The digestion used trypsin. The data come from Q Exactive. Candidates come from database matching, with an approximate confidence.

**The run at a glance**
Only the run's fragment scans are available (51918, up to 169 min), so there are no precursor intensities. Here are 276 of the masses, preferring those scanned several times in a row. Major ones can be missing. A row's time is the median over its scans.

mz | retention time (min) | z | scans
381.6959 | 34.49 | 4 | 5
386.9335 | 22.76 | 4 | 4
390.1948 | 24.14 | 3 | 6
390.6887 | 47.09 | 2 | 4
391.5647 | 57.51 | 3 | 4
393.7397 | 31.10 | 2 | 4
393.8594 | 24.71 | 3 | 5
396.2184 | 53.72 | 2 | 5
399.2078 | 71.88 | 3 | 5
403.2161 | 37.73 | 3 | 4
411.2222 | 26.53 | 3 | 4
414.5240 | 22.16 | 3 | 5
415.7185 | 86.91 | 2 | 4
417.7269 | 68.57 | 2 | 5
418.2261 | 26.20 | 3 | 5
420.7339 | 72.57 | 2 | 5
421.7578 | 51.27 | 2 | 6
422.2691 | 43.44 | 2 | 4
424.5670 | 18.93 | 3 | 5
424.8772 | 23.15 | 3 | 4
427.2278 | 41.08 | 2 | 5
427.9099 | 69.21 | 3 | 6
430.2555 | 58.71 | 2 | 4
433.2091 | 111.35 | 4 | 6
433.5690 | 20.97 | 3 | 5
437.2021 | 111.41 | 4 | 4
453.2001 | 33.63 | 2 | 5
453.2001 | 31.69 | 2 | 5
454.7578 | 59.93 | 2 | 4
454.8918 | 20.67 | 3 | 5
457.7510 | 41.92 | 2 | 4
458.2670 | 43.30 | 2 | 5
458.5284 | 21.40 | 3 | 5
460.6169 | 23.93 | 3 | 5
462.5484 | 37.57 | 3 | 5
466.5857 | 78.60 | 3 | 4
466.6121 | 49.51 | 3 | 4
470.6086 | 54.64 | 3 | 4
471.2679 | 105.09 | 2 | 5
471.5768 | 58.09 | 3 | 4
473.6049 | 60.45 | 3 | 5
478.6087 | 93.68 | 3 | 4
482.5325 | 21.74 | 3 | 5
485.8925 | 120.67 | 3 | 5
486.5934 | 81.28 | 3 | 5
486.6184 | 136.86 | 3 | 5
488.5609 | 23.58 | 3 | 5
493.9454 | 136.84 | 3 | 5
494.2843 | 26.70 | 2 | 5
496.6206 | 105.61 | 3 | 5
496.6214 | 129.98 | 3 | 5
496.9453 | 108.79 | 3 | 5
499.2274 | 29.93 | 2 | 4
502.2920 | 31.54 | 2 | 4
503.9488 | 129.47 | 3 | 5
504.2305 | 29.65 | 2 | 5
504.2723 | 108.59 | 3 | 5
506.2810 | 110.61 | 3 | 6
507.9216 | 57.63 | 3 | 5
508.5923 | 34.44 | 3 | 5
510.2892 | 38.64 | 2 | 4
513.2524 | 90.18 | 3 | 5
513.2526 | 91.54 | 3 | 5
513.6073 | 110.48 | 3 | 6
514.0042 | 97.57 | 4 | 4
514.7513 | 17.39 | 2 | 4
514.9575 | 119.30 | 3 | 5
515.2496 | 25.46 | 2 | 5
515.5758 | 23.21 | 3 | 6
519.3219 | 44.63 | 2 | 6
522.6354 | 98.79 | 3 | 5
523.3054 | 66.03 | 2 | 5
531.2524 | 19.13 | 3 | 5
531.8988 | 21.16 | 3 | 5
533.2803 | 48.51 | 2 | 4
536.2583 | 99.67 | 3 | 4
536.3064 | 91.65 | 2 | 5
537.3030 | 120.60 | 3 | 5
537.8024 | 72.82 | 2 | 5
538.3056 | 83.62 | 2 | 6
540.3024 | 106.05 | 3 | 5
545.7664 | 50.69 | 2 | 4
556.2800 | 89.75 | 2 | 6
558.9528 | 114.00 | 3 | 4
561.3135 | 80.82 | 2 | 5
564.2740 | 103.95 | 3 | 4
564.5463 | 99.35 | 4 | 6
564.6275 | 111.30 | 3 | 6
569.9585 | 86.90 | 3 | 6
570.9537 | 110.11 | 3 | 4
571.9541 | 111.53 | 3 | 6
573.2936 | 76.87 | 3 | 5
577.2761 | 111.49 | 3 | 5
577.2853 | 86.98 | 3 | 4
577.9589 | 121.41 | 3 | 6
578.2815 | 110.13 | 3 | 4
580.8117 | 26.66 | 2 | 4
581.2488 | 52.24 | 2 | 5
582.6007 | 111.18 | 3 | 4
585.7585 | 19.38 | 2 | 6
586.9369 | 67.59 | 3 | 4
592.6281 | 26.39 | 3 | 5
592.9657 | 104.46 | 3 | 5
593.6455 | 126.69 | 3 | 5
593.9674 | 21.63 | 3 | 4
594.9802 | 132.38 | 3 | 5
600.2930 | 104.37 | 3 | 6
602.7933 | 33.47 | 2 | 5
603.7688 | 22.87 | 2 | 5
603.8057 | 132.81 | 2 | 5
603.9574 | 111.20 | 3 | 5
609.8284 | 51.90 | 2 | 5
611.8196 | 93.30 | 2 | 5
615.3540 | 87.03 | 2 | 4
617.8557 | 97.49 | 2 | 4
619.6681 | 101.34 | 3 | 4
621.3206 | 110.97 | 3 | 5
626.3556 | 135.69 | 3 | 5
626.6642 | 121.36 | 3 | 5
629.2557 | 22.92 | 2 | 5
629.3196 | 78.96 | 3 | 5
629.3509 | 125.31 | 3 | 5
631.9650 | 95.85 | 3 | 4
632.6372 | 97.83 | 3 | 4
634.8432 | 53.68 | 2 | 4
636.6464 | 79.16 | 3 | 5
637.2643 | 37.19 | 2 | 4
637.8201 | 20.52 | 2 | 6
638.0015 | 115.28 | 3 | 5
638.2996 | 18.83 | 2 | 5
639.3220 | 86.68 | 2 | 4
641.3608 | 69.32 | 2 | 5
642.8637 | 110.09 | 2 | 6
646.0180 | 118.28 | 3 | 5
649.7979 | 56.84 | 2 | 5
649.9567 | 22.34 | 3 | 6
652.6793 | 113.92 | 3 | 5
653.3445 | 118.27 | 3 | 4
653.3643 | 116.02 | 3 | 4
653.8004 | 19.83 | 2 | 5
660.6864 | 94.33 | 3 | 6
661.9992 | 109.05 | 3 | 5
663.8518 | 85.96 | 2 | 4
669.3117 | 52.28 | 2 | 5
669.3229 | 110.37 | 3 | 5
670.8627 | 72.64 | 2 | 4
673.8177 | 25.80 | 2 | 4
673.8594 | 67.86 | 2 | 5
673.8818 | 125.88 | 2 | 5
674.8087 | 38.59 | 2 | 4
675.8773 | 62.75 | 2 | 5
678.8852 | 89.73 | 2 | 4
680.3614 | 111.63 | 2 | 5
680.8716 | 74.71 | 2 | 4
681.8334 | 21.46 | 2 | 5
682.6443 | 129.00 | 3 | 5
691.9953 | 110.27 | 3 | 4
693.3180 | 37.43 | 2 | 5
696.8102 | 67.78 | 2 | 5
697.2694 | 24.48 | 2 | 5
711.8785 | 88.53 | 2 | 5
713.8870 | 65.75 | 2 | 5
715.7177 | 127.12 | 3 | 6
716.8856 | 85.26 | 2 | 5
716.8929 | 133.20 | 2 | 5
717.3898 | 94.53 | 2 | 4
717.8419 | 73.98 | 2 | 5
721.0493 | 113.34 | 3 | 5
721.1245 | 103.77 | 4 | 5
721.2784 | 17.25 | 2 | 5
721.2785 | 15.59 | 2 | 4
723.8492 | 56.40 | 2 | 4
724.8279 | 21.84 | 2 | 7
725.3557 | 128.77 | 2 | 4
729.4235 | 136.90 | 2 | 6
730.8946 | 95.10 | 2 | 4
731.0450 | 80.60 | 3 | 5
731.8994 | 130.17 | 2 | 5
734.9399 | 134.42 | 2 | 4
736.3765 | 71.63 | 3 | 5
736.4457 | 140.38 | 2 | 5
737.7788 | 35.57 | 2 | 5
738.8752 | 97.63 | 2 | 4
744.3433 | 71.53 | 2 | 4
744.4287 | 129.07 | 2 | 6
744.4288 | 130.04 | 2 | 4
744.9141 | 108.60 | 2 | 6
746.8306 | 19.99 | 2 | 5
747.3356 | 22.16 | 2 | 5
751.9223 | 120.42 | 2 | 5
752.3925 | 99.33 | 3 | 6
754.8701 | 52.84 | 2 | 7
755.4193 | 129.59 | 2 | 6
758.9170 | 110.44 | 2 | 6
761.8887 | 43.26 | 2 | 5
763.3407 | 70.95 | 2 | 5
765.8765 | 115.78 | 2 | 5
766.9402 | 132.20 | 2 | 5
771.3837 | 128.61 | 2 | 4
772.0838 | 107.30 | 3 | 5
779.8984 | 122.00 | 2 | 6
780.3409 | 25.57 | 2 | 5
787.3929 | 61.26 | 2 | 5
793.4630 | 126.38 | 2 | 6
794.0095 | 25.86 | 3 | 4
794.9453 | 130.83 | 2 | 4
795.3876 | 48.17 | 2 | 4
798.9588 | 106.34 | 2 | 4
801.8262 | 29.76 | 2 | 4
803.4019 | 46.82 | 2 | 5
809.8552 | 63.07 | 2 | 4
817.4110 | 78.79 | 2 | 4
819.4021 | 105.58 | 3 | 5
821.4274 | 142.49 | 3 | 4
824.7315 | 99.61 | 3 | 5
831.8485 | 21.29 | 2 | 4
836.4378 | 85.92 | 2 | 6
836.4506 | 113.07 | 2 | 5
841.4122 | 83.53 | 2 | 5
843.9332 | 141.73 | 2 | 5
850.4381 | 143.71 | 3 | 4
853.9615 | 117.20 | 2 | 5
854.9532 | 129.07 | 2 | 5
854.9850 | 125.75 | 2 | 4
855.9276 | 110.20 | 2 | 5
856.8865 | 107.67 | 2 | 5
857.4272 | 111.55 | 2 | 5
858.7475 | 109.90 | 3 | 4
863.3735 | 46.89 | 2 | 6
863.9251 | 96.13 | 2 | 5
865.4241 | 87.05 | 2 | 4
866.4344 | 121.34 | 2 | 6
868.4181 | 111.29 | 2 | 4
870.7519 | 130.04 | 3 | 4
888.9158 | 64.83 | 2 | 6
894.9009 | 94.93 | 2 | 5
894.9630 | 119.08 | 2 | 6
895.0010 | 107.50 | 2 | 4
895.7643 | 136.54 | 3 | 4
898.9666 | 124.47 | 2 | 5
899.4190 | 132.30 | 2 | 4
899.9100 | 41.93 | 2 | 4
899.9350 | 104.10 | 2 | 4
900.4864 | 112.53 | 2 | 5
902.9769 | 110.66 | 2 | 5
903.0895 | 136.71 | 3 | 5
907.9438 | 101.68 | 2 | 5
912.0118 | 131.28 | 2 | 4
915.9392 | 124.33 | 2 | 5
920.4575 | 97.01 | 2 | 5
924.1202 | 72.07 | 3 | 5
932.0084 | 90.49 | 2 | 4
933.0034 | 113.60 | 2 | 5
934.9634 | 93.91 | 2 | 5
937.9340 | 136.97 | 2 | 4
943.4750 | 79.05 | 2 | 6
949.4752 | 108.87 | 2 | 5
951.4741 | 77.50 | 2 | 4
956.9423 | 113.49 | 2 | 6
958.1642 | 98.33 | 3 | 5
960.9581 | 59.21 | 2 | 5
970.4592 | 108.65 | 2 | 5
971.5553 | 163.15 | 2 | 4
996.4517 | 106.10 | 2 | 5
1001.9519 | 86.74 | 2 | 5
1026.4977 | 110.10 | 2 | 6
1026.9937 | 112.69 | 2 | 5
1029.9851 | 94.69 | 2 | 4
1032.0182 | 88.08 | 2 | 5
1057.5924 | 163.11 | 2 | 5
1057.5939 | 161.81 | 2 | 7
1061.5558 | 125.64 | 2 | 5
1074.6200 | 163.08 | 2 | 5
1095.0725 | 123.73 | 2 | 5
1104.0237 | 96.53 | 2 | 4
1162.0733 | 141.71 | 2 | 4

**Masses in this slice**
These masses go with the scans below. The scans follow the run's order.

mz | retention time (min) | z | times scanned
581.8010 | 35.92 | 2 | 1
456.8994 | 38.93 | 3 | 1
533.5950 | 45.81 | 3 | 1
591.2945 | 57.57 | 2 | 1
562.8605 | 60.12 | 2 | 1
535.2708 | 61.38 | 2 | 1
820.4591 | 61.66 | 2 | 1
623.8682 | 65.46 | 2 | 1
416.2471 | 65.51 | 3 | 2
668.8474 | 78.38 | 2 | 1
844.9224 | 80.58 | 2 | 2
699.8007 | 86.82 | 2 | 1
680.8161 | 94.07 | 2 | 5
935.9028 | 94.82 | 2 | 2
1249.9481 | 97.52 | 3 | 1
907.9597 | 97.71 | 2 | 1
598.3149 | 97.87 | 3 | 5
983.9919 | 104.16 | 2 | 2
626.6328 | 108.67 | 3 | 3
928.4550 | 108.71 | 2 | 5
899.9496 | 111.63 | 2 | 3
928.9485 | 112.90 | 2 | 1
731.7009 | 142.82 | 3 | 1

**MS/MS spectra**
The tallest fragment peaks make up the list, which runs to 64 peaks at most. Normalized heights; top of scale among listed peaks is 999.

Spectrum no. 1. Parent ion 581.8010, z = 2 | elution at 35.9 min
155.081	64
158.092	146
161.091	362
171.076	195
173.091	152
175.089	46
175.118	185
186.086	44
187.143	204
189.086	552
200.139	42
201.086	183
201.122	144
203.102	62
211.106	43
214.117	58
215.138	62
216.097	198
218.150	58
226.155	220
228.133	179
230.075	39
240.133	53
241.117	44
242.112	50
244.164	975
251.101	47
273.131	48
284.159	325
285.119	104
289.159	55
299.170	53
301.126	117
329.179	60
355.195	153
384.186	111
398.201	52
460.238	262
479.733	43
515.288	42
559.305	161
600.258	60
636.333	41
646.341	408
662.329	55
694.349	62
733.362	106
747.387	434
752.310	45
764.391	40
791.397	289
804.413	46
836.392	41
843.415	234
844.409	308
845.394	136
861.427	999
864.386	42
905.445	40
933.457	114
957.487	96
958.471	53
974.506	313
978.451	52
First choice: STINTSVSEPK 99%
Fragment assignments:
ion	m/z
y2	244.164
y4	460.238
y5	559.305
y6	646.341
y7	747.387
y8	861.427
y9	974.506
b2	189.086
y2-18	226.155
y3-18	355.195
y8-18	843.415
y8-17	844.409
y9-17	957.487
b2-18	171.076
b3-18	284.159
b4-18	398.201
a2	161.091
TI-28 internal	187.143
IN-28 internal	200.139
TI internal	215.138
NT internal	216.097
IN internal	228.133
TIN internal	329.179

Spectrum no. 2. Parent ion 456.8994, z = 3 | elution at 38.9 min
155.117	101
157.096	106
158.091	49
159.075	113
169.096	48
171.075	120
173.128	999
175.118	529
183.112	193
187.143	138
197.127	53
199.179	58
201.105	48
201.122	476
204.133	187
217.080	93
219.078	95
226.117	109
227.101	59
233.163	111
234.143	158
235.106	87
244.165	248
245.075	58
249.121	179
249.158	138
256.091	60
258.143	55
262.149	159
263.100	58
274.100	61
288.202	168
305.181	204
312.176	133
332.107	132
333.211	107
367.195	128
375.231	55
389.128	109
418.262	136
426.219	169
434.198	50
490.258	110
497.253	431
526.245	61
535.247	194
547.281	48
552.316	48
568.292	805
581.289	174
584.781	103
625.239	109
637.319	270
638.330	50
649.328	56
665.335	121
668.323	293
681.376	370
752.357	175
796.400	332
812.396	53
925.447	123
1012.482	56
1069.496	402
First choice: VTVGSEDLAANHR 99%
Fragment assignments:
ion	m/z
y1	175.118
y2	312.176
y3	426.219
y4	497.253
y5	568.292
y6	681.376
y7	796.400
y8	925.447
y9	1012.482
y10	1069.496
y10^2	535.247
y11^2	584.781
b2	201.122
y1-17	158.091
y10-18^2	526.245
b2-18	183.112
a2	173.128
VG internal	157.096
SE internal	217.080
ED internal	245.075
GSE-18 internal	256.091
TVG internal	258.143
GSE internal	274.100
SED internal	332.107
GSED internal	389.128

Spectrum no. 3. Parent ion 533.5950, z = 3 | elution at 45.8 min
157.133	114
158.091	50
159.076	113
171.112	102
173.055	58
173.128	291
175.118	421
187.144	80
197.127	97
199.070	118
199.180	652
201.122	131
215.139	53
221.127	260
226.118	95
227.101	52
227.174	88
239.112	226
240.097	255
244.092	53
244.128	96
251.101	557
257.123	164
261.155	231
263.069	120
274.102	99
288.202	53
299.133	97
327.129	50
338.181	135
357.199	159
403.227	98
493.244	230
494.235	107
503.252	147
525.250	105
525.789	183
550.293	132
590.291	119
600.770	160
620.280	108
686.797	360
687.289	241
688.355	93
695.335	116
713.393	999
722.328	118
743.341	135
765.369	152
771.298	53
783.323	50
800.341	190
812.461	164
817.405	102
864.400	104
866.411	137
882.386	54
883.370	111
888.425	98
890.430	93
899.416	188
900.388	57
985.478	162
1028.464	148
First choice: LLGDTAEVSTGSGQNK plus a sodium ion in place of a proton (+21.982 Da), site not determined 40%
Fragment assignments:
ion	m/z
y2	261.155
y6	590.291
y10	1028.464
y12^2	600.770
y14^2	686.797
y15^2	743.341
b2	227.174
b7	722.328
y2-17	244.128
b9-18	890.430
a2	199.180
GDT internal	274.102

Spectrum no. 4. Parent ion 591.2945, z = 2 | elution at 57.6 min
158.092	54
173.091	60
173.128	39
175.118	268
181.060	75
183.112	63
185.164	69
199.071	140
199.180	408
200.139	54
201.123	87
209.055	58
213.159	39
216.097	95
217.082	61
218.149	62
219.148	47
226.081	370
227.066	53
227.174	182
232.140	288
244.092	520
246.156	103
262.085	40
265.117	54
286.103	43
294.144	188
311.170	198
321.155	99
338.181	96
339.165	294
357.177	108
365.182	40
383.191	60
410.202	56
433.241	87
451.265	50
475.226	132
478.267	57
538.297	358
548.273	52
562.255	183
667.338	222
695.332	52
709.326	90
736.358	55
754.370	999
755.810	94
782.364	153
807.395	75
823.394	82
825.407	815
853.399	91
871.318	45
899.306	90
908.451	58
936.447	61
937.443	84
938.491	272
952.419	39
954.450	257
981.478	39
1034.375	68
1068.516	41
First choice: ENLASESLYR 99%
Fragment assignments:
ion	m/z
y1	175.118
y2	338.181
y3	451.265
y4	538.297
y5	667.338
y6	754.370
y7	825.407
y8	938.491
b2	244.092
b3	357.177
y1-17	158.092
y2-17	321.155
y6-18	736.358
y7-18	807.395
b2-18	226.081
b2-17	227.066
b3-18	339.165
b4-18	410.202
a2	216.097
SL-28 internal	173.128
SL-18 internal	183.112
SE-18 internal	199.071
SL internal	201.123
SE internal	217.082

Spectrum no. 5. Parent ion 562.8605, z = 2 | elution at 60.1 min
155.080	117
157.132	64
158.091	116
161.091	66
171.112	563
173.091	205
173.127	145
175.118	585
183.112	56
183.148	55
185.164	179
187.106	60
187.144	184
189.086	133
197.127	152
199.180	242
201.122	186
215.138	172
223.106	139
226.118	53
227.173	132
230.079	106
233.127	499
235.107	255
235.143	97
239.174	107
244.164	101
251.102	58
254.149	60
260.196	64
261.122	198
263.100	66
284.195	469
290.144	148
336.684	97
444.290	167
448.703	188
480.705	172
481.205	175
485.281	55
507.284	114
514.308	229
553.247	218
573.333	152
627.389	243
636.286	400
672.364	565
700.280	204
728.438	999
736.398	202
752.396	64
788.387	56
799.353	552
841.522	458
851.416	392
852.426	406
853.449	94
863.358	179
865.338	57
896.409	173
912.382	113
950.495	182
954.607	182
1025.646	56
First choice: VALLTLNRPK 98%
Fragment assignments:
ion	m/z
y2	244.164
y4	514.308
y5	627.389
y6	728.438
y7	841.522
y8	954.607
y9	1025.646
b2	171.112
b3	284.195
TLNR internal	485.281

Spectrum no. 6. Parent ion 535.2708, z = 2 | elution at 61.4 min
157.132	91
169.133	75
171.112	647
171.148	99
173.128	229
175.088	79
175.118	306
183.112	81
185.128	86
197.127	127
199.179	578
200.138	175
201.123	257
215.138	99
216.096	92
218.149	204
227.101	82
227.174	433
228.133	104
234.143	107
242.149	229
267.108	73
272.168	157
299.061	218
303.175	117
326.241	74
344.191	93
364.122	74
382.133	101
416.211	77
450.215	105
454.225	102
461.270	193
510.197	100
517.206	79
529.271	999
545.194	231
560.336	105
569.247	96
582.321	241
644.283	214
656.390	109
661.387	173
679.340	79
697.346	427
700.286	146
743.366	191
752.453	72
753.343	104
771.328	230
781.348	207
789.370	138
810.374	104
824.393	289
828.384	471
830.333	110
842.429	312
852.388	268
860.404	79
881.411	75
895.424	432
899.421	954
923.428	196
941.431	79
First choice: GLAMDSIAAAK with a sodium ion in place of a proton (+21.982 Da) (unlocalised) 90%
Fragment assignments:
ion	m/z
y2	218.149
y6	560.336
y7	697.346
y8	828.384
y9	899.421
y9^2	450.215
b2	171.112
b3	242.149
b5	510.197
b8	781.348
b9	852.388
b10	923.428
y2-18	200.138
y2-17	201.123
y7-18	679.340
y8-18	810.374
y9-18	881.411
a9	824.393
a10	895.424

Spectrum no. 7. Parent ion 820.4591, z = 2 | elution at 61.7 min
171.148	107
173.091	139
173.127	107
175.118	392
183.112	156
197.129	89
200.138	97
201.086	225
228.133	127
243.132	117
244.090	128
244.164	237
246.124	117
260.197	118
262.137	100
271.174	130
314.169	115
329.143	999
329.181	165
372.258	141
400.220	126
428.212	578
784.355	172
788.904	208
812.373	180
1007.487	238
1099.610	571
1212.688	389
First choice: none found

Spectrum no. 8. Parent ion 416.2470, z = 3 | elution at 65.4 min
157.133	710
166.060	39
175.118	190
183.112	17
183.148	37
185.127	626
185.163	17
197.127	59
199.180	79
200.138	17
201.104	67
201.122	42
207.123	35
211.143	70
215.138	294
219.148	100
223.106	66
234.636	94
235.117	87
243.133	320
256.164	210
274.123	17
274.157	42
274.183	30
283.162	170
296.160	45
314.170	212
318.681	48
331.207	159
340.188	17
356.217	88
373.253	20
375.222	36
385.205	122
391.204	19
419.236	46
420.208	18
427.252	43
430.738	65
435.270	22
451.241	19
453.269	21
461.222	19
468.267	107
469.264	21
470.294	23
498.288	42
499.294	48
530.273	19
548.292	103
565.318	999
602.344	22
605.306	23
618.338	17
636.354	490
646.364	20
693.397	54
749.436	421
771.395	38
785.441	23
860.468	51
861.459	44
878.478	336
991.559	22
First choice: IAALELAPHGVR 99%
Fragment assignments:
ion	m/z
y1	175.118
y2	274.183
y3	331.207
y4	468.267
y4^2	234.636
y5	565.318
y5^2	283.162
y6	636.354
y6^2	318.681
y7	749.436
y7^2	375.222
y8	878.478
y9	991.559
b2	185.127
b3	256.164
b5	498.288
y4-17	451.241
y5-17	548.292
y8-18	860.468
y8-17	861.459
y8-18^2	430.738
a2	157.133
a5	470.294
PH-28 internal	207.123
LE-28 internal	215.138
PH internal	235.117
LE internal	243.133
ALE-18 internal	296.160
ALE internal	314.170
LEL internal	356.217
AALE internal	385.205
PHGV internal	391.204
LAPH internal	419.236
ALEL internal	427.252

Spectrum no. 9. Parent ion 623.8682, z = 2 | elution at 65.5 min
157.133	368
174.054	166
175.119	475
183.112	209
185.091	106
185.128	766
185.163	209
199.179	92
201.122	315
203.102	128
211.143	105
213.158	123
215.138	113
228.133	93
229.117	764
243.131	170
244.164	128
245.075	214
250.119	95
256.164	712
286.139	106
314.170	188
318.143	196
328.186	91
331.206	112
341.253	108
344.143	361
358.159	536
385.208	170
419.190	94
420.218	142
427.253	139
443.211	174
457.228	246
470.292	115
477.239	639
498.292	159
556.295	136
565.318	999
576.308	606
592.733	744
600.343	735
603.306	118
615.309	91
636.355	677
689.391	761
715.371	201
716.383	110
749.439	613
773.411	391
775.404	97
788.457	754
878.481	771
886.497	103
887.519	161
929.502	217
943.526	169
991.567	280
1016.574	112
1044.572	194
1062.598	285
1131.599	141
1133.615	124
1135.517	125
The same neutral mass as scan 8, at another charge and at about the same time. The peaks in common include that scan's b5, y1, y3, y5, y6, y7, y8 and y9.
First choice: IAALELAPHGVR 99%
Fragment assignments:
ion	m/z
y1	175.119
y3	331.206
y5	565.318
y6	636.355
y7	749.439
y8	878.481
y9	991.567
y10	1062.598
b2	185.128
b3	256.164
b5	498.292
a2	157.133
a5	470.292
ALE internal	314.170
AALE internal	385.208
ALEL internal	427.253

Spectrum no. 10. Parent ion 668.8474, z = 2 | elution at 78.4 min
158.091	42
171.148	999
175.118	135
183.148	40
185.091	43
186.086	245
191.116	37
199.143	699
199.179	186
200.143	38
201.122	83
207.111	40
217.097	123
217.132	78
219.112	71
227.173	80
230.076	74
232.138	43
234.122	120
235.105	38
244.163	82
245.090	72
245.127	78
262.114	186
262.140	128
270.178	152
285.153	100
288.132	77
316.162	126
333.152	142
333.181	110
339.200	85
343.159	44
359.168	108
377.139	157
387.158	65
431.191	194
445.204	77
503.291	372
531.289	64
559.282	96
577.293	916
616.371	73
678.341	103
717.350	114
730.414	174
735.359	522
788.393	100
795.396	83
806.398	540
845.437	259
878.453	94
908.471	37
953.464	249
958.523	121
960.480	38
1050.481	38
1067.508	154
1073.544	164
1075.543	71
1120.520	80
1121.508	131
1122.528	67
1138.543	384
First choice: VVGQDEAVAAISR + a sodium ion in place of a proton (+21.982 Da) (site open) 40%
Fragment assignments:
ion	m/z
y1	175.118
y6	616.371
y9	953.464
y11	1138.543
b2	199.143
b11	1075.543
y1-17	158.091
y2-17	245.127
y11-18	1120.520
y11-17	1121.508
a2	171.148
VGQ internal	285.153
b2+i	200.143

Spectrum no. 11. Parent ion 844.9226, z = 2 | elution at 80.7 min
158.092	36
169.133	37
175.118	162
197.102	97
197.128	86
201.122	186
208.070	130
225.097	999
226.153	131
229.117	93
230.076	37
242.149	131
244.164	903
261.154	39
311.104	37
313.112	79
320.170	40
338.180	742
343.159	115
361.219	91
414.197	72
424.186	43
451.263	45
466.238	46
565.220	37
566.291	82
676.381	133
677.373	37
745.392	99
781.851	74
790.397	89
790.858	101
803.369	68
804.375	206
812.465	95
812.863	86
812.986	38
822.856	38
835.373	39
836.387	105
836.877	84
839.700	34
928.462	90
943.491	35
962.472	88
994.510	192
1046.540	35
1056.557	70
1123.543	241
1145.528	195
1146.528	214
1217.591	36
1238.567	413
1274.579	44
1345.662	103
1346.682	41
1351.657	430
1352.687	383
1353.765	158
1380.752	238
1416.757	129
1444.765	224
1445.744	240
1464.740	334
First choice: SHLIDEGFNPIYGAR 99%
Fragment assignments:
ion	m/z
y1	175.118
y4	466.238
y9	994.510
y10	1123.543
y11	1238.567
y12	1351.657
y13	1464.740
b2	225.097
b3	338.180
b4	451.263
b5	566.291
y1-17	158.092
b3-18	320.170
a2	197.102
ID-28 internal	201.122
ID internal	229.117

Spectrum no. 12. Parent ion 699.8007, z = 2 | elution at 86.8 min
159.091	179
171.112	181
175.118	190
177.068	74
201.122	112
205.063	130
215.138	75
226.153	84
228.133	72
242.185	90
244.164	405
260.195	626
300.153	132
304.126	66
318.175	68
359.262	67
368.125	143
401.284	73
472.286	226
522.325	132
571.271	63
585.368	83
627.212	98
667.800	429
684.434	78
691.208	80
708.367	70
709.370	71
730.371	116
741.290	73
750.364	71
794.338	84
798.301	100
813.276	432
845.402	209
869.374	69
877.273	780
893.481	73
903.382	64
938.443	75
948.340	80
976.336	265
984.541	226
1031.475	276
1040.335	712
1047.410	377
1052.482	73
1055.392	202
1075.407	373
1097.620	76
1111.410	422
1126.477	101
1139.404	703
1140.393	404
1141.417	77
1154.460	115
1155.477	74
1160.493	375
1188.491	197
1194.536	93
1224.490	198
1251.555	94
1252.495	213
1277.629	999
First choice: M[Oxidation]GYWDADYVIK with a sodium ion in place of a proton (+21.982 Da) (unlocalised) 90%
Fragment assignments:
ion	m/z
y2	260.195
y3	359.262
y4	522.325
y6	730.371
y7	845.402
y8	1031.475
y9	1194.536
y10	1251.555
b2	205.063
b3	368.125
b7	877.273
b8	1040.335
b9	1139.404
b10	1252.495
y2-18	242.185
b3-64	304.126
b7-64	813.276
b8-64	976.336
b9-64	1075.407
b10-64	1188.491
a2	177.068
a9	1111.410
a10	1224.490
p-64^2	667.800
imm(W)	159.091

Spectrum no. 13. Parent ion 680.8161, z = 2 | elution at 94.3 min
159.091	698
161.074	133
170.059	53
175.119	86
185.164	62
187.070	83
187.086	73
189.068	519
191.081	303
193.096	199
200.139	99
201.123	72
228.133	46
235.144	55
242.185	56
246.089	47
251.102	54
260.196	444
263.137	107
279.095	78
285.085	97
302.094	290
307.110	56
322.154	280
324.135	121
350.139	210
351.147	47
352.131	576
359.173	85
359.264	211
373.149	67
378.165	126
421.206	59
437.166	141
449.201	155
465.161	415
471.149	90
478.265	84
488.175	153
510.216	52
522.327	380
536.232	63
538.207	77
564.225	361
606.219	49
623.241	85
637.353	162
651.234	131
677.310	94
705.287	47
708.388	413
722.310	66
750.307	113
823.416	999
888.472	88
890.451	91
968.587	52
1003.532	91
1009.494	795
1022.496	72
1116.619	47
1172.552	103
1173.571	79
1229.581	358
Compared with scan 12, the neutral mass is about 37.97 Da lighter. Recurring here: scan 12's y2, y3 and y4.
First choice: MGYWDADYVIK 99%
Fragment assignments:
ion	m/z
y2	260.196
y3	359.264
y4	522.327
y5	637.353
y6	708.388
y7	823.416
y8	1009.494
y9	1172.552
y10	1229.581
b2	189.068
b3	352.131
b4	538.207
y2-18	242.185
a2	161.074
a3	324.135
a4	510.216
DA internal	187.070
YV-28 internal	235.144
DY-28 internal	251.102
YV internal	263.137
DY internal	279.095
DAD internal	302.094
WDA internal	373.149
DYV internal	378.165
ADYV internal	449.201
DADY internal	465.161
WDAD internal	488.175
imm(W)	159.091

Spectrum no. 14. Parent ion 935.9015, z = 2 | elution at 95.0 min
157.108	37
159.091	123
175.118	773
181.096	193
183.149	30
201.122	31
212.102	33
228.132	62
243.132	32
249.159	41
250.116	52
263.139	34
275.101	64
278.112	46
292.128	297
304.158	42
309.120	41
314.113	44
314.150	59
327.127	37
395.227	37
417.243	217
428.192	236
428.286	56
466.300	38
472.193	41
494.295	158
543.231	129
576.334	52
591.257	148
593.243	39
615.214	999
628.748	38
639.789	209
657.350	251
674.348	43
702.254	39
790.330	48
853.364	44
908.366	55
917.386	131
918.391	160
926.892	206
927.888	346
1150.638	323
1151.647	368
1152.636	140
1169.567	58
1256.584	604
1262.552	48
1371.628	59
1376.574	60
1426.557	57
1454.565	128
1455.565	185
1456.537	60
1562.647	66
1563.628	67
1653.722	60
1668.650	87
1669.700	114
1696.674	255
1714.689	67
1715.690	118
First choice: YQWDSGYFQQEIER + a sodium ion in place of a proton (+21.982 Da) (site open) 90%
Fragment assignments:
ion	m/z
y1	175.118
y2	304.158
y3	417.243
y5	674.348
y9	1169.567
y10	1256.584
y12^2	790.330
b2	292.128
b4	615.214
b5	702.254
b11	1454.565
b13	1696.674
y1-18	157.108
y11-17	1376.574
y12-17	1562.647
b2-17	275.101
a11	1426.557
p-18^2	926.892
EI internal	243.132
imm(W)	159.091
b11+i	1455.565

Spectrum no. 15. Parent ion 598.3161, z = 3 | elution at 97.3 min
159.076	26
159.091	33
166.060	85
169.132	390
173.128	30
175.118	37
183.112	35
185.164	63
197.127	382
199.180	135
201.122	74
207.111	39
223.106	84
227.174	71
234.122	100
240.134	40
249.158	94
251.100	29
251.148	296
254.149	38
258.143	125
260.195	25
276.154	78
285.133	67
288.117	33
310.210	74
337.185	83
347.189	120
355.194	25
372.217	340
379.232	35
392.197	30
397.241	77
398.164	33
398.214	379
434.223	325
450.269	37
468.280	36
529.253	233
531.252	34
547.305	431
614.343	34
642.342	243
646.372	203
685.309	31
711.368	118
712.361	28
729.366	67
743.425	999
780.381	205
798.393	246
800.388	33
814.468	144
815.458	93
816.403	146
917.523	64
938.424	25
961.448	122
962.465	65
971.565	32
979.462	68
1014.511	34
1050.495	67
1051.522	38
First choice: IHFMLSSYAPVISAEK 99%
Fragment assignments:
ion	m/z
y2	276.154
y3	347.189
y4	434.223
y5	547.305
y6	646.372
y7	743.425
y7^2	372.217
y8	814.468
b2	251.148
b3	398.214
b4	529.253
b5	642.342
b6	729.366
b7	816.403
b8	979.462
b9	1050.495
y2-18	258.143
b6-18	711.368
b7-18	798.393
b8-18	961.448
a5	614.343
SA internal	159.076
PV-28 internal	169.132
LS-28 internal	173.128
LS-18 internal	183.112
PV internal	197.127
LS internal	201.122
SY-28 internal	223.106
SY internal	251.100
HF internal	285.133
SAE internal	288.117
PVI internal	310.210
FML internal	392.197
PVIS internal	397.241
PVISA internal	468.280

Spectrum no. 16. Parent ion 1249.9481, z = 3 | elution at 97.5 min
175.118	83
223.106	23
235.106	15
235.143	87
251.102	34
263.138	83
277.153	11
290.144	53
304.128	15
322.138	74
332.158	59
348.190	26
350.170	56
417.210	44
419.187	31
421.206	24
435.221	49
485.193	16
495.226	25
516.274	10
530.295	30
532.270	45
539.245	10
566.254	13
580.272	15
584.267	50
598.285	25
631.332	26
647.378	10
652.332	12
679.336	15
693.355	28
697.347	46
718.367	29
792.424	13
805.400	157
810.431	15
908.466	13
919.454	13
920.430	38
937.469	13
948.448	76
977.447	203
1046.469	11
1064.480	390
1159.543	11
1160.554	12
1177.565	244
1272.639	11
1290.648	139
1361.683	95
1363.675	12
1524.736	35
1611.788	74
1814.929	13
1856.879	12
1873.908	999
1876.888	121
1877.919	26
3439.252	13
First choice: LNPIGRETNTLISDM[Oxidation]TTVIC[Carbamidomethyl]LDDYHLNDRQGR with an M+1 precursor 45%; else DVTPQGVELGFFDDEGKM[Oxidation]IQPGTVWTSRGHVTAR with an M+1 precursor 10%; else LNPIGRETNTLISDM[Oxidation]TTVIC[Carbamidomethyl]LDDYHLN[Deamidated]DRQGR 5%
Fragment assignments, taking the likeliest candidate:
ion	m/z
y1	175.118
y5	631.332
b17	1873.908
b17^2	937.469
b17-17	1856.879

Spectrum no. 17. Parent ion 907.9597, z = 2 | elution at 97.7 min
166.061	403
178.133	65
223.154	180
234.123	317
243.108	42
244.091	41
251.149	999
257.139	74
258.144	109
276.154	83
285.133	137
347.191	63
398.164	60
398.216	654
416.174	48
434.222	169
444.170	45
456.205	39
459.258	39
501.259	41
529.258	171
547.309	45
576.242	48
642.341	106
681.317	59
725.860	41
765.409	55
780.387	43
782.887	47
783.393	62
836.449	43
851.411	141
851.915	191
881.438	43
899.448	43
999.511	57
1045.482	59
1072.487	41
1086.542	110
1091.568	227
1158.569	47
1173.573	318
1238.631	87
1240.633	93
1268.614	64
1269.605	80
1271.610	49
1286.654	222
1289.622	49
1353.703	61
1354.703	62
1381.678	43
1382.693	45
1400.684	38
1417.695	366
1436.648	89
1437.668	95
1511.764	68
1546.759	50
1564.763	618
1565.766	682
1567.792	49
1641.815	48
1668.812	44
First choice: unknown

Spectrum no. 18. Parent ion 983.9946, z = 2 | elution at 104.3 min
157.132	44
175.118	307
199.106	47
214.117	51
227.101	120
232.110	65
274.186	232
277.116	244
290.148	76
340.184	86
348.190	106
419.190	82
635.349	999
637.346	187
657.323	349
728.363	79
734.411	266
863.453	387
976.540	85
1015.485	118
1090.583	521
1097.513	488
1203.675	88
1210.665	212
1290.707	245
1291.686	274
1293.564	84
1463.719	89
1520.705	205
First choice: ALYVGGLYDTWAPGGGDVR 45%; else AIYVGGLYDTWAPGGGDVR 45%
Fragment assignments, taking the likeliest candidate:
ion	m/z
y1	175.118
y2	274.186
y7	657.323
y8	728.363
y10	1015.485
y12	1293.564
y15	1520.705
b3	348.190
a2	157.132
VGG internal	214.117

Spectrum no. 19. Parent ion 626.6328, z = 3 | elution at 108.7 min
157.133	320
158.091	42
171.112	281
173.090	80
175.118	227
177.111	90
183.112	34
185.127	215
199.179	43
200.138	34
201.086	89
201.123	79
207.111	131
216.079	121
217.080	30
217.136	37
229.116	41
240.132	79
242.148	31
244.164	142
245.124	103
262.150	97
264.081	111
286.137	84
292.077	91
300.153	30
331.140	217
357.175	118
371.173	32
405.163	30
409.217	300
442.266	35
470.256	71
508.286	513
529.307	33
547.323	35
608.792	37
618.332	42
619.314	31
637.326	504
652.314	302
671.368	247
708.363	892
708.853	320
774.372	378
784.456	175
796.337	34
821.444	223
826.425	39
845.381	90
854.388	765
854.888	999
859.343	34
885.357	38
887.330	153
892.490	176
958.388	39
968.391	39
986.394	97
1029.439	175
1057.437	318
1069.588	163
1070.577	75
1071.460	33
First choice: not identified

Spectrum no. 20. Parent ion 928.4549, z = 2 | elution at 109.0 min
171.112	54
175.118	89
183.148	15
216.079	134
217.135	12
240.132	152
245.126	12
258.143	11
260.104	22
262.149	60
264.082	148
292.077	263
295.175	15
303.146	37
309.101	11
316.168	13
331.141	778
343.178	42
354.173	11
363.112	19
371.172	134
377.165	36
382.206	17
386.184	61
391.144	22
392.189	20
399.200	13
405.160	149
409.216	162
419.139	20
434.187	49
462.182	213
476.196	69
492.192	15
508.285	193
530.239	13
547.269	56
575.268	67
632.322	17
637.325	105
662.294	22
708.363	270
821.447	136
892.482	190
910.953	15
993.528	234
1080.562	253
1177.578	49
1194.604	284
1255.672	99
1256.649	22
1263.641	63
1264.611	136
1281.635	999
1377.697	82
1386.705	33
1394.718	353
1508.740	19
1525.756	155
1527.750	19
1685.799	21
First choice: AVC[Carbamidomethyl]MISNSTAIAEVFSR 99%
Fragment assignments:
ion	m/z
y1	175.118
y2	262.149
y3	409.216
y4	508.285
y5	637.325
y6	708.363
y7	821.447
y8	892.482
y9	993.528
y10	1080.562
y11	1194.604
y12	1281.635
y13	1394.718
y14	1525.756
y15	1685.799
b2	171.112
b3	331.141
b4	462.182
b5	575.268
b6	662.294
y2-17	245.126
y3-17	392.189
y11-17	1177.578
y12-17	1264.611
y13-17	1377.697
y14-17	1508.740
a3	303.146
a4	434.187
a5	547.269
VC[Carbamidomethyl] internal	260.104
C[Carbamidomethyl]M-28 internal	264.082
C[Carbamidomethyl]M internal	292.077
VC[Carbamidomethyl]M internal	391.144
C[Carbamidomethyl]MI internal	405.160
C[Carbamidomethyl]MIS internal	492.192

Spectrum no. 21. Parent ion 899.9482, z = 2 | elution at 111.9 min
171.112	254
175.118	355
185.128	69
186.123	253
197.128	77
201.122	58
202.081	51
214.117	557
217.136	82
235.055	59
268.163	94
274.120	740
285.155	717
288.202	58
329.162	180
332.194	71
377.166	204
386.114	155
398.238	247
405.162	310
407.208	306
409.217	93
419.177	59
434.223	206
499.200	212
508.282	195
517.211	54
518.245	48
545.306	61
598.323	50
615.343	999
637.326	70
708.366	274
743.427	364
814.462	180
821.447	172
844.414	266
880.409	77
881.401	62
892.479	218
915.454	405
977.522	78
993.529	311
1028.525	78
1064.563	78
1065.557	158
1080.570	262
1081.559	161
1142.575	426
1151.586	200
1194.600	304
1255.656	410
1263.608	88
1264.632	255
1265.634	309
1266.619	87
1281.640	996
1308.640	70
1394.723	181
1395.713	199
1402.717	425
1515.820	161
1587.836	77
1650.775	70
Compared with scan 20, this peptide measures about 57.01 Da lighter. Recurring here: scan 20's y6, y7, y8, y9, y10, y11, y12 and y13. Shifted by that mass: that scan's b3 to 274.120, b4 to 405.162, b5 to 518.245.
First choice: AVCMISNSTAIAEVFSR 99%
Fragment assignments:
ion	m/z
y1	175.118
y3	409.217
y4	508.282
y5	637.326
y6	708.366
y7	821.447
y8	892.479
y9	993.529
y10	1080.570
y11	1194.600
y12	1281.640
y13	1394.723
b2	171.112
b3	274.120
b4	405.162
b5	518.245
a4	377.166

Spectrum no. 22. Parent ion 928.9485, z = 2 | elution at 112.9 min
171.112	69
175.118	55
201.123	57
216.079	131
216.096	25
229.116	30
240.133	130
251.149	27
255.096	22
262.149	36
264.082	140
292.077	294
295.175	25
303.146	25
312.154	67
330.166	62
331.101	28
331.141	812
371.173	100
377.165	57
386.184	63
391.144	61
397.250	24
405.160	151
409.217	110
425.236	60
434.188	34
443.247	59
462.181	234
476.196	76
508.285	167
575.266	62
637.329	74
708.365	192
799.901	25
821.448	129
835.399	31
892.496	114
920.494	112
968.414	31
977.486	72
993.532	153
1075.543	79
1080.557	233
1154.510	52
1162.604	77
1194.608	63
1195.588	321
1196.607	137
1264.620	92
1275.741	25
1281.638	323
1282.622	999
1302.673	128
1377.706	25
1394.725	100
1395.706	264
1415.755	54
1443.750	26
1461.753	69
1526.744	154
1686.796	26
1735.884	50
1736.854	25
Against scan 20, the neutral mass is about 0.99 Da heavier. Recurring here: scan 20's y2, y3, y4, y5, y6, y7, y9 and y10. Moved by the same mass: that scan's y11 to 1195.588, y12 to 1282.622, y13 to 1395.706, y14 to 1526.744.
First choice: AVC[Carbamidomethyl]MISN[Deamidated]STAIAEVFSR 99%
Fragment assignments:
ion	m/z
y1	175.118
y2	262.149
y3	409.217
y4	508.285
y5	637.329
y6	708.365
y7	821.448
y9	993.532
y10	1080.557
y11	1195.588
y12	1282.622
y13	1395.706
y14	1526.744
b2	171.112
b3	331.141
b4	462.181
b5	575.266
y12-18	1264.620
a3	303.146
a4	434.188
IS internal	201.123
EV internal	229.116
C[Carbamidomethyl]M-28 internal	264.082
C[Carbamidomethyl]M internal	292.077
VC[Carbamidomethyl]M internal	391.144
C[Carbamidomethyl]MI internal	405.160

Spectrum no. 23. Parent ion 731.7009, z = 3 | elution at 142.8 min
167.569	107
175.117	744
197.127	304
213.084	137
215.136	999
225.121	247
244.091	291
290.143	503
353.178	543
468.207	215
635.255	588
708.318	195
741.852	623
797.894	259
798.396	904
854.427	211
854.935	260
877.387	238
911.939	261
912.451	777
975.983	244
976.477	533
First choice: ELQDIIAILGLDELSEEDR plus a sodium ion in place of a proton (+21.982 Da), site not determined 40%
Fragment assignments:
ion	m/z
y1	175.117
y2	290.143
y5	635.255
y7	877.387
y14^2	797.894
y15^2	854.427
y16^2	911.939
y17^2	975.983
b2-18	225.121
b3-18	353.178
b4-18	468.207
a2	215.136
QD internal	244.091
y15^2+i	854.935
y17^2+i	976.477

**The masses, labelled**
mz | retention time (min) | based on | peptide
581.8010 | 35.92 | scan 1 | STINTSVSEPK
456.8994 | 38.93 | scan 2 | VTVGSEDLAANHR
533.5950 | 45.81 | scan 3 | LLGDTAEVSTGSGQNK + a sodium ion in place of a proton (+21.982 Da) (site open) (only a guess)
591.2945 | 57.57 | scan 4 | ENLASESLYR
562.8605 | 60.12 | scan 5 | VALLTLNRPK
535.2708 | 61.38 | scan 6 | GLAMDSIAAAK with a sodium ion in place of a proton (+21.982 Da); the site is not settled
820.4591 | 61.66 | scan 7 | unknown
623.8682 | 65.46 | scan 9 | IAALELAPHGVR
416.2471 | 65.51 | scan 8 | IAALELAPHGVR
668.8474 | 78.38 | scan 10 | VVGQDEAVAAISR with a sodium ion in place of a proton (+21.982 Da) (unlocalised) (only a guess)
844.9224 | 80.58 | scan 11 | SHLIDEGFNPIYGAR
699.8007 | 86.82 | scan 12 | M[Oxidation]GYWDADYVIK with a sodium ion in place of a proton (+21.982 Da) (unlocalised)
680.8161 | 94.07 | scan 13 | MGYWDADYVIK
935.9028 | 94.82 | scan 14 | YQWDSGYFQQEIER with a sodium ion in place of a proton (+21.982 Da); the site is not settled
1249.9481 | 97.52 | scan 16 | LNPIGRETNTLISDM[Oxidation]TTVIC[Carbamidomethyl]LDDYHLNDRQGR with an M+1 precursor (only a guess)
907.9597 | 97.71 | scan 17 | unknown
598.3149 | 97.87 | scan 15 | IHFMLSSYAPVISAEK
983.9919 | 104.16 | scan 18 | ALYVGGLYDTWAPGGGDVR (I or L uncertain)
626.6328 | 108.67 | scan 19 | unknown
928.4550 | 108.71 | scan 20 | AVC[Carbamidomethyl]MISNSTAIAEVFSR
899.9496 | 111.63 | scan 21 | AVCMISNSTAIAEVFSR
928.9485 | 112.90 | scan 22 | AVC[Carbamidomethyl]MISN[Deamidated]STAIAEVFSR
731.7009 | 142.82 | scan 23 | ELQDIIAILGLDELSEEDR with a sodium ion in place of a proton (+21.982 Da); the site is not settled (only a guess)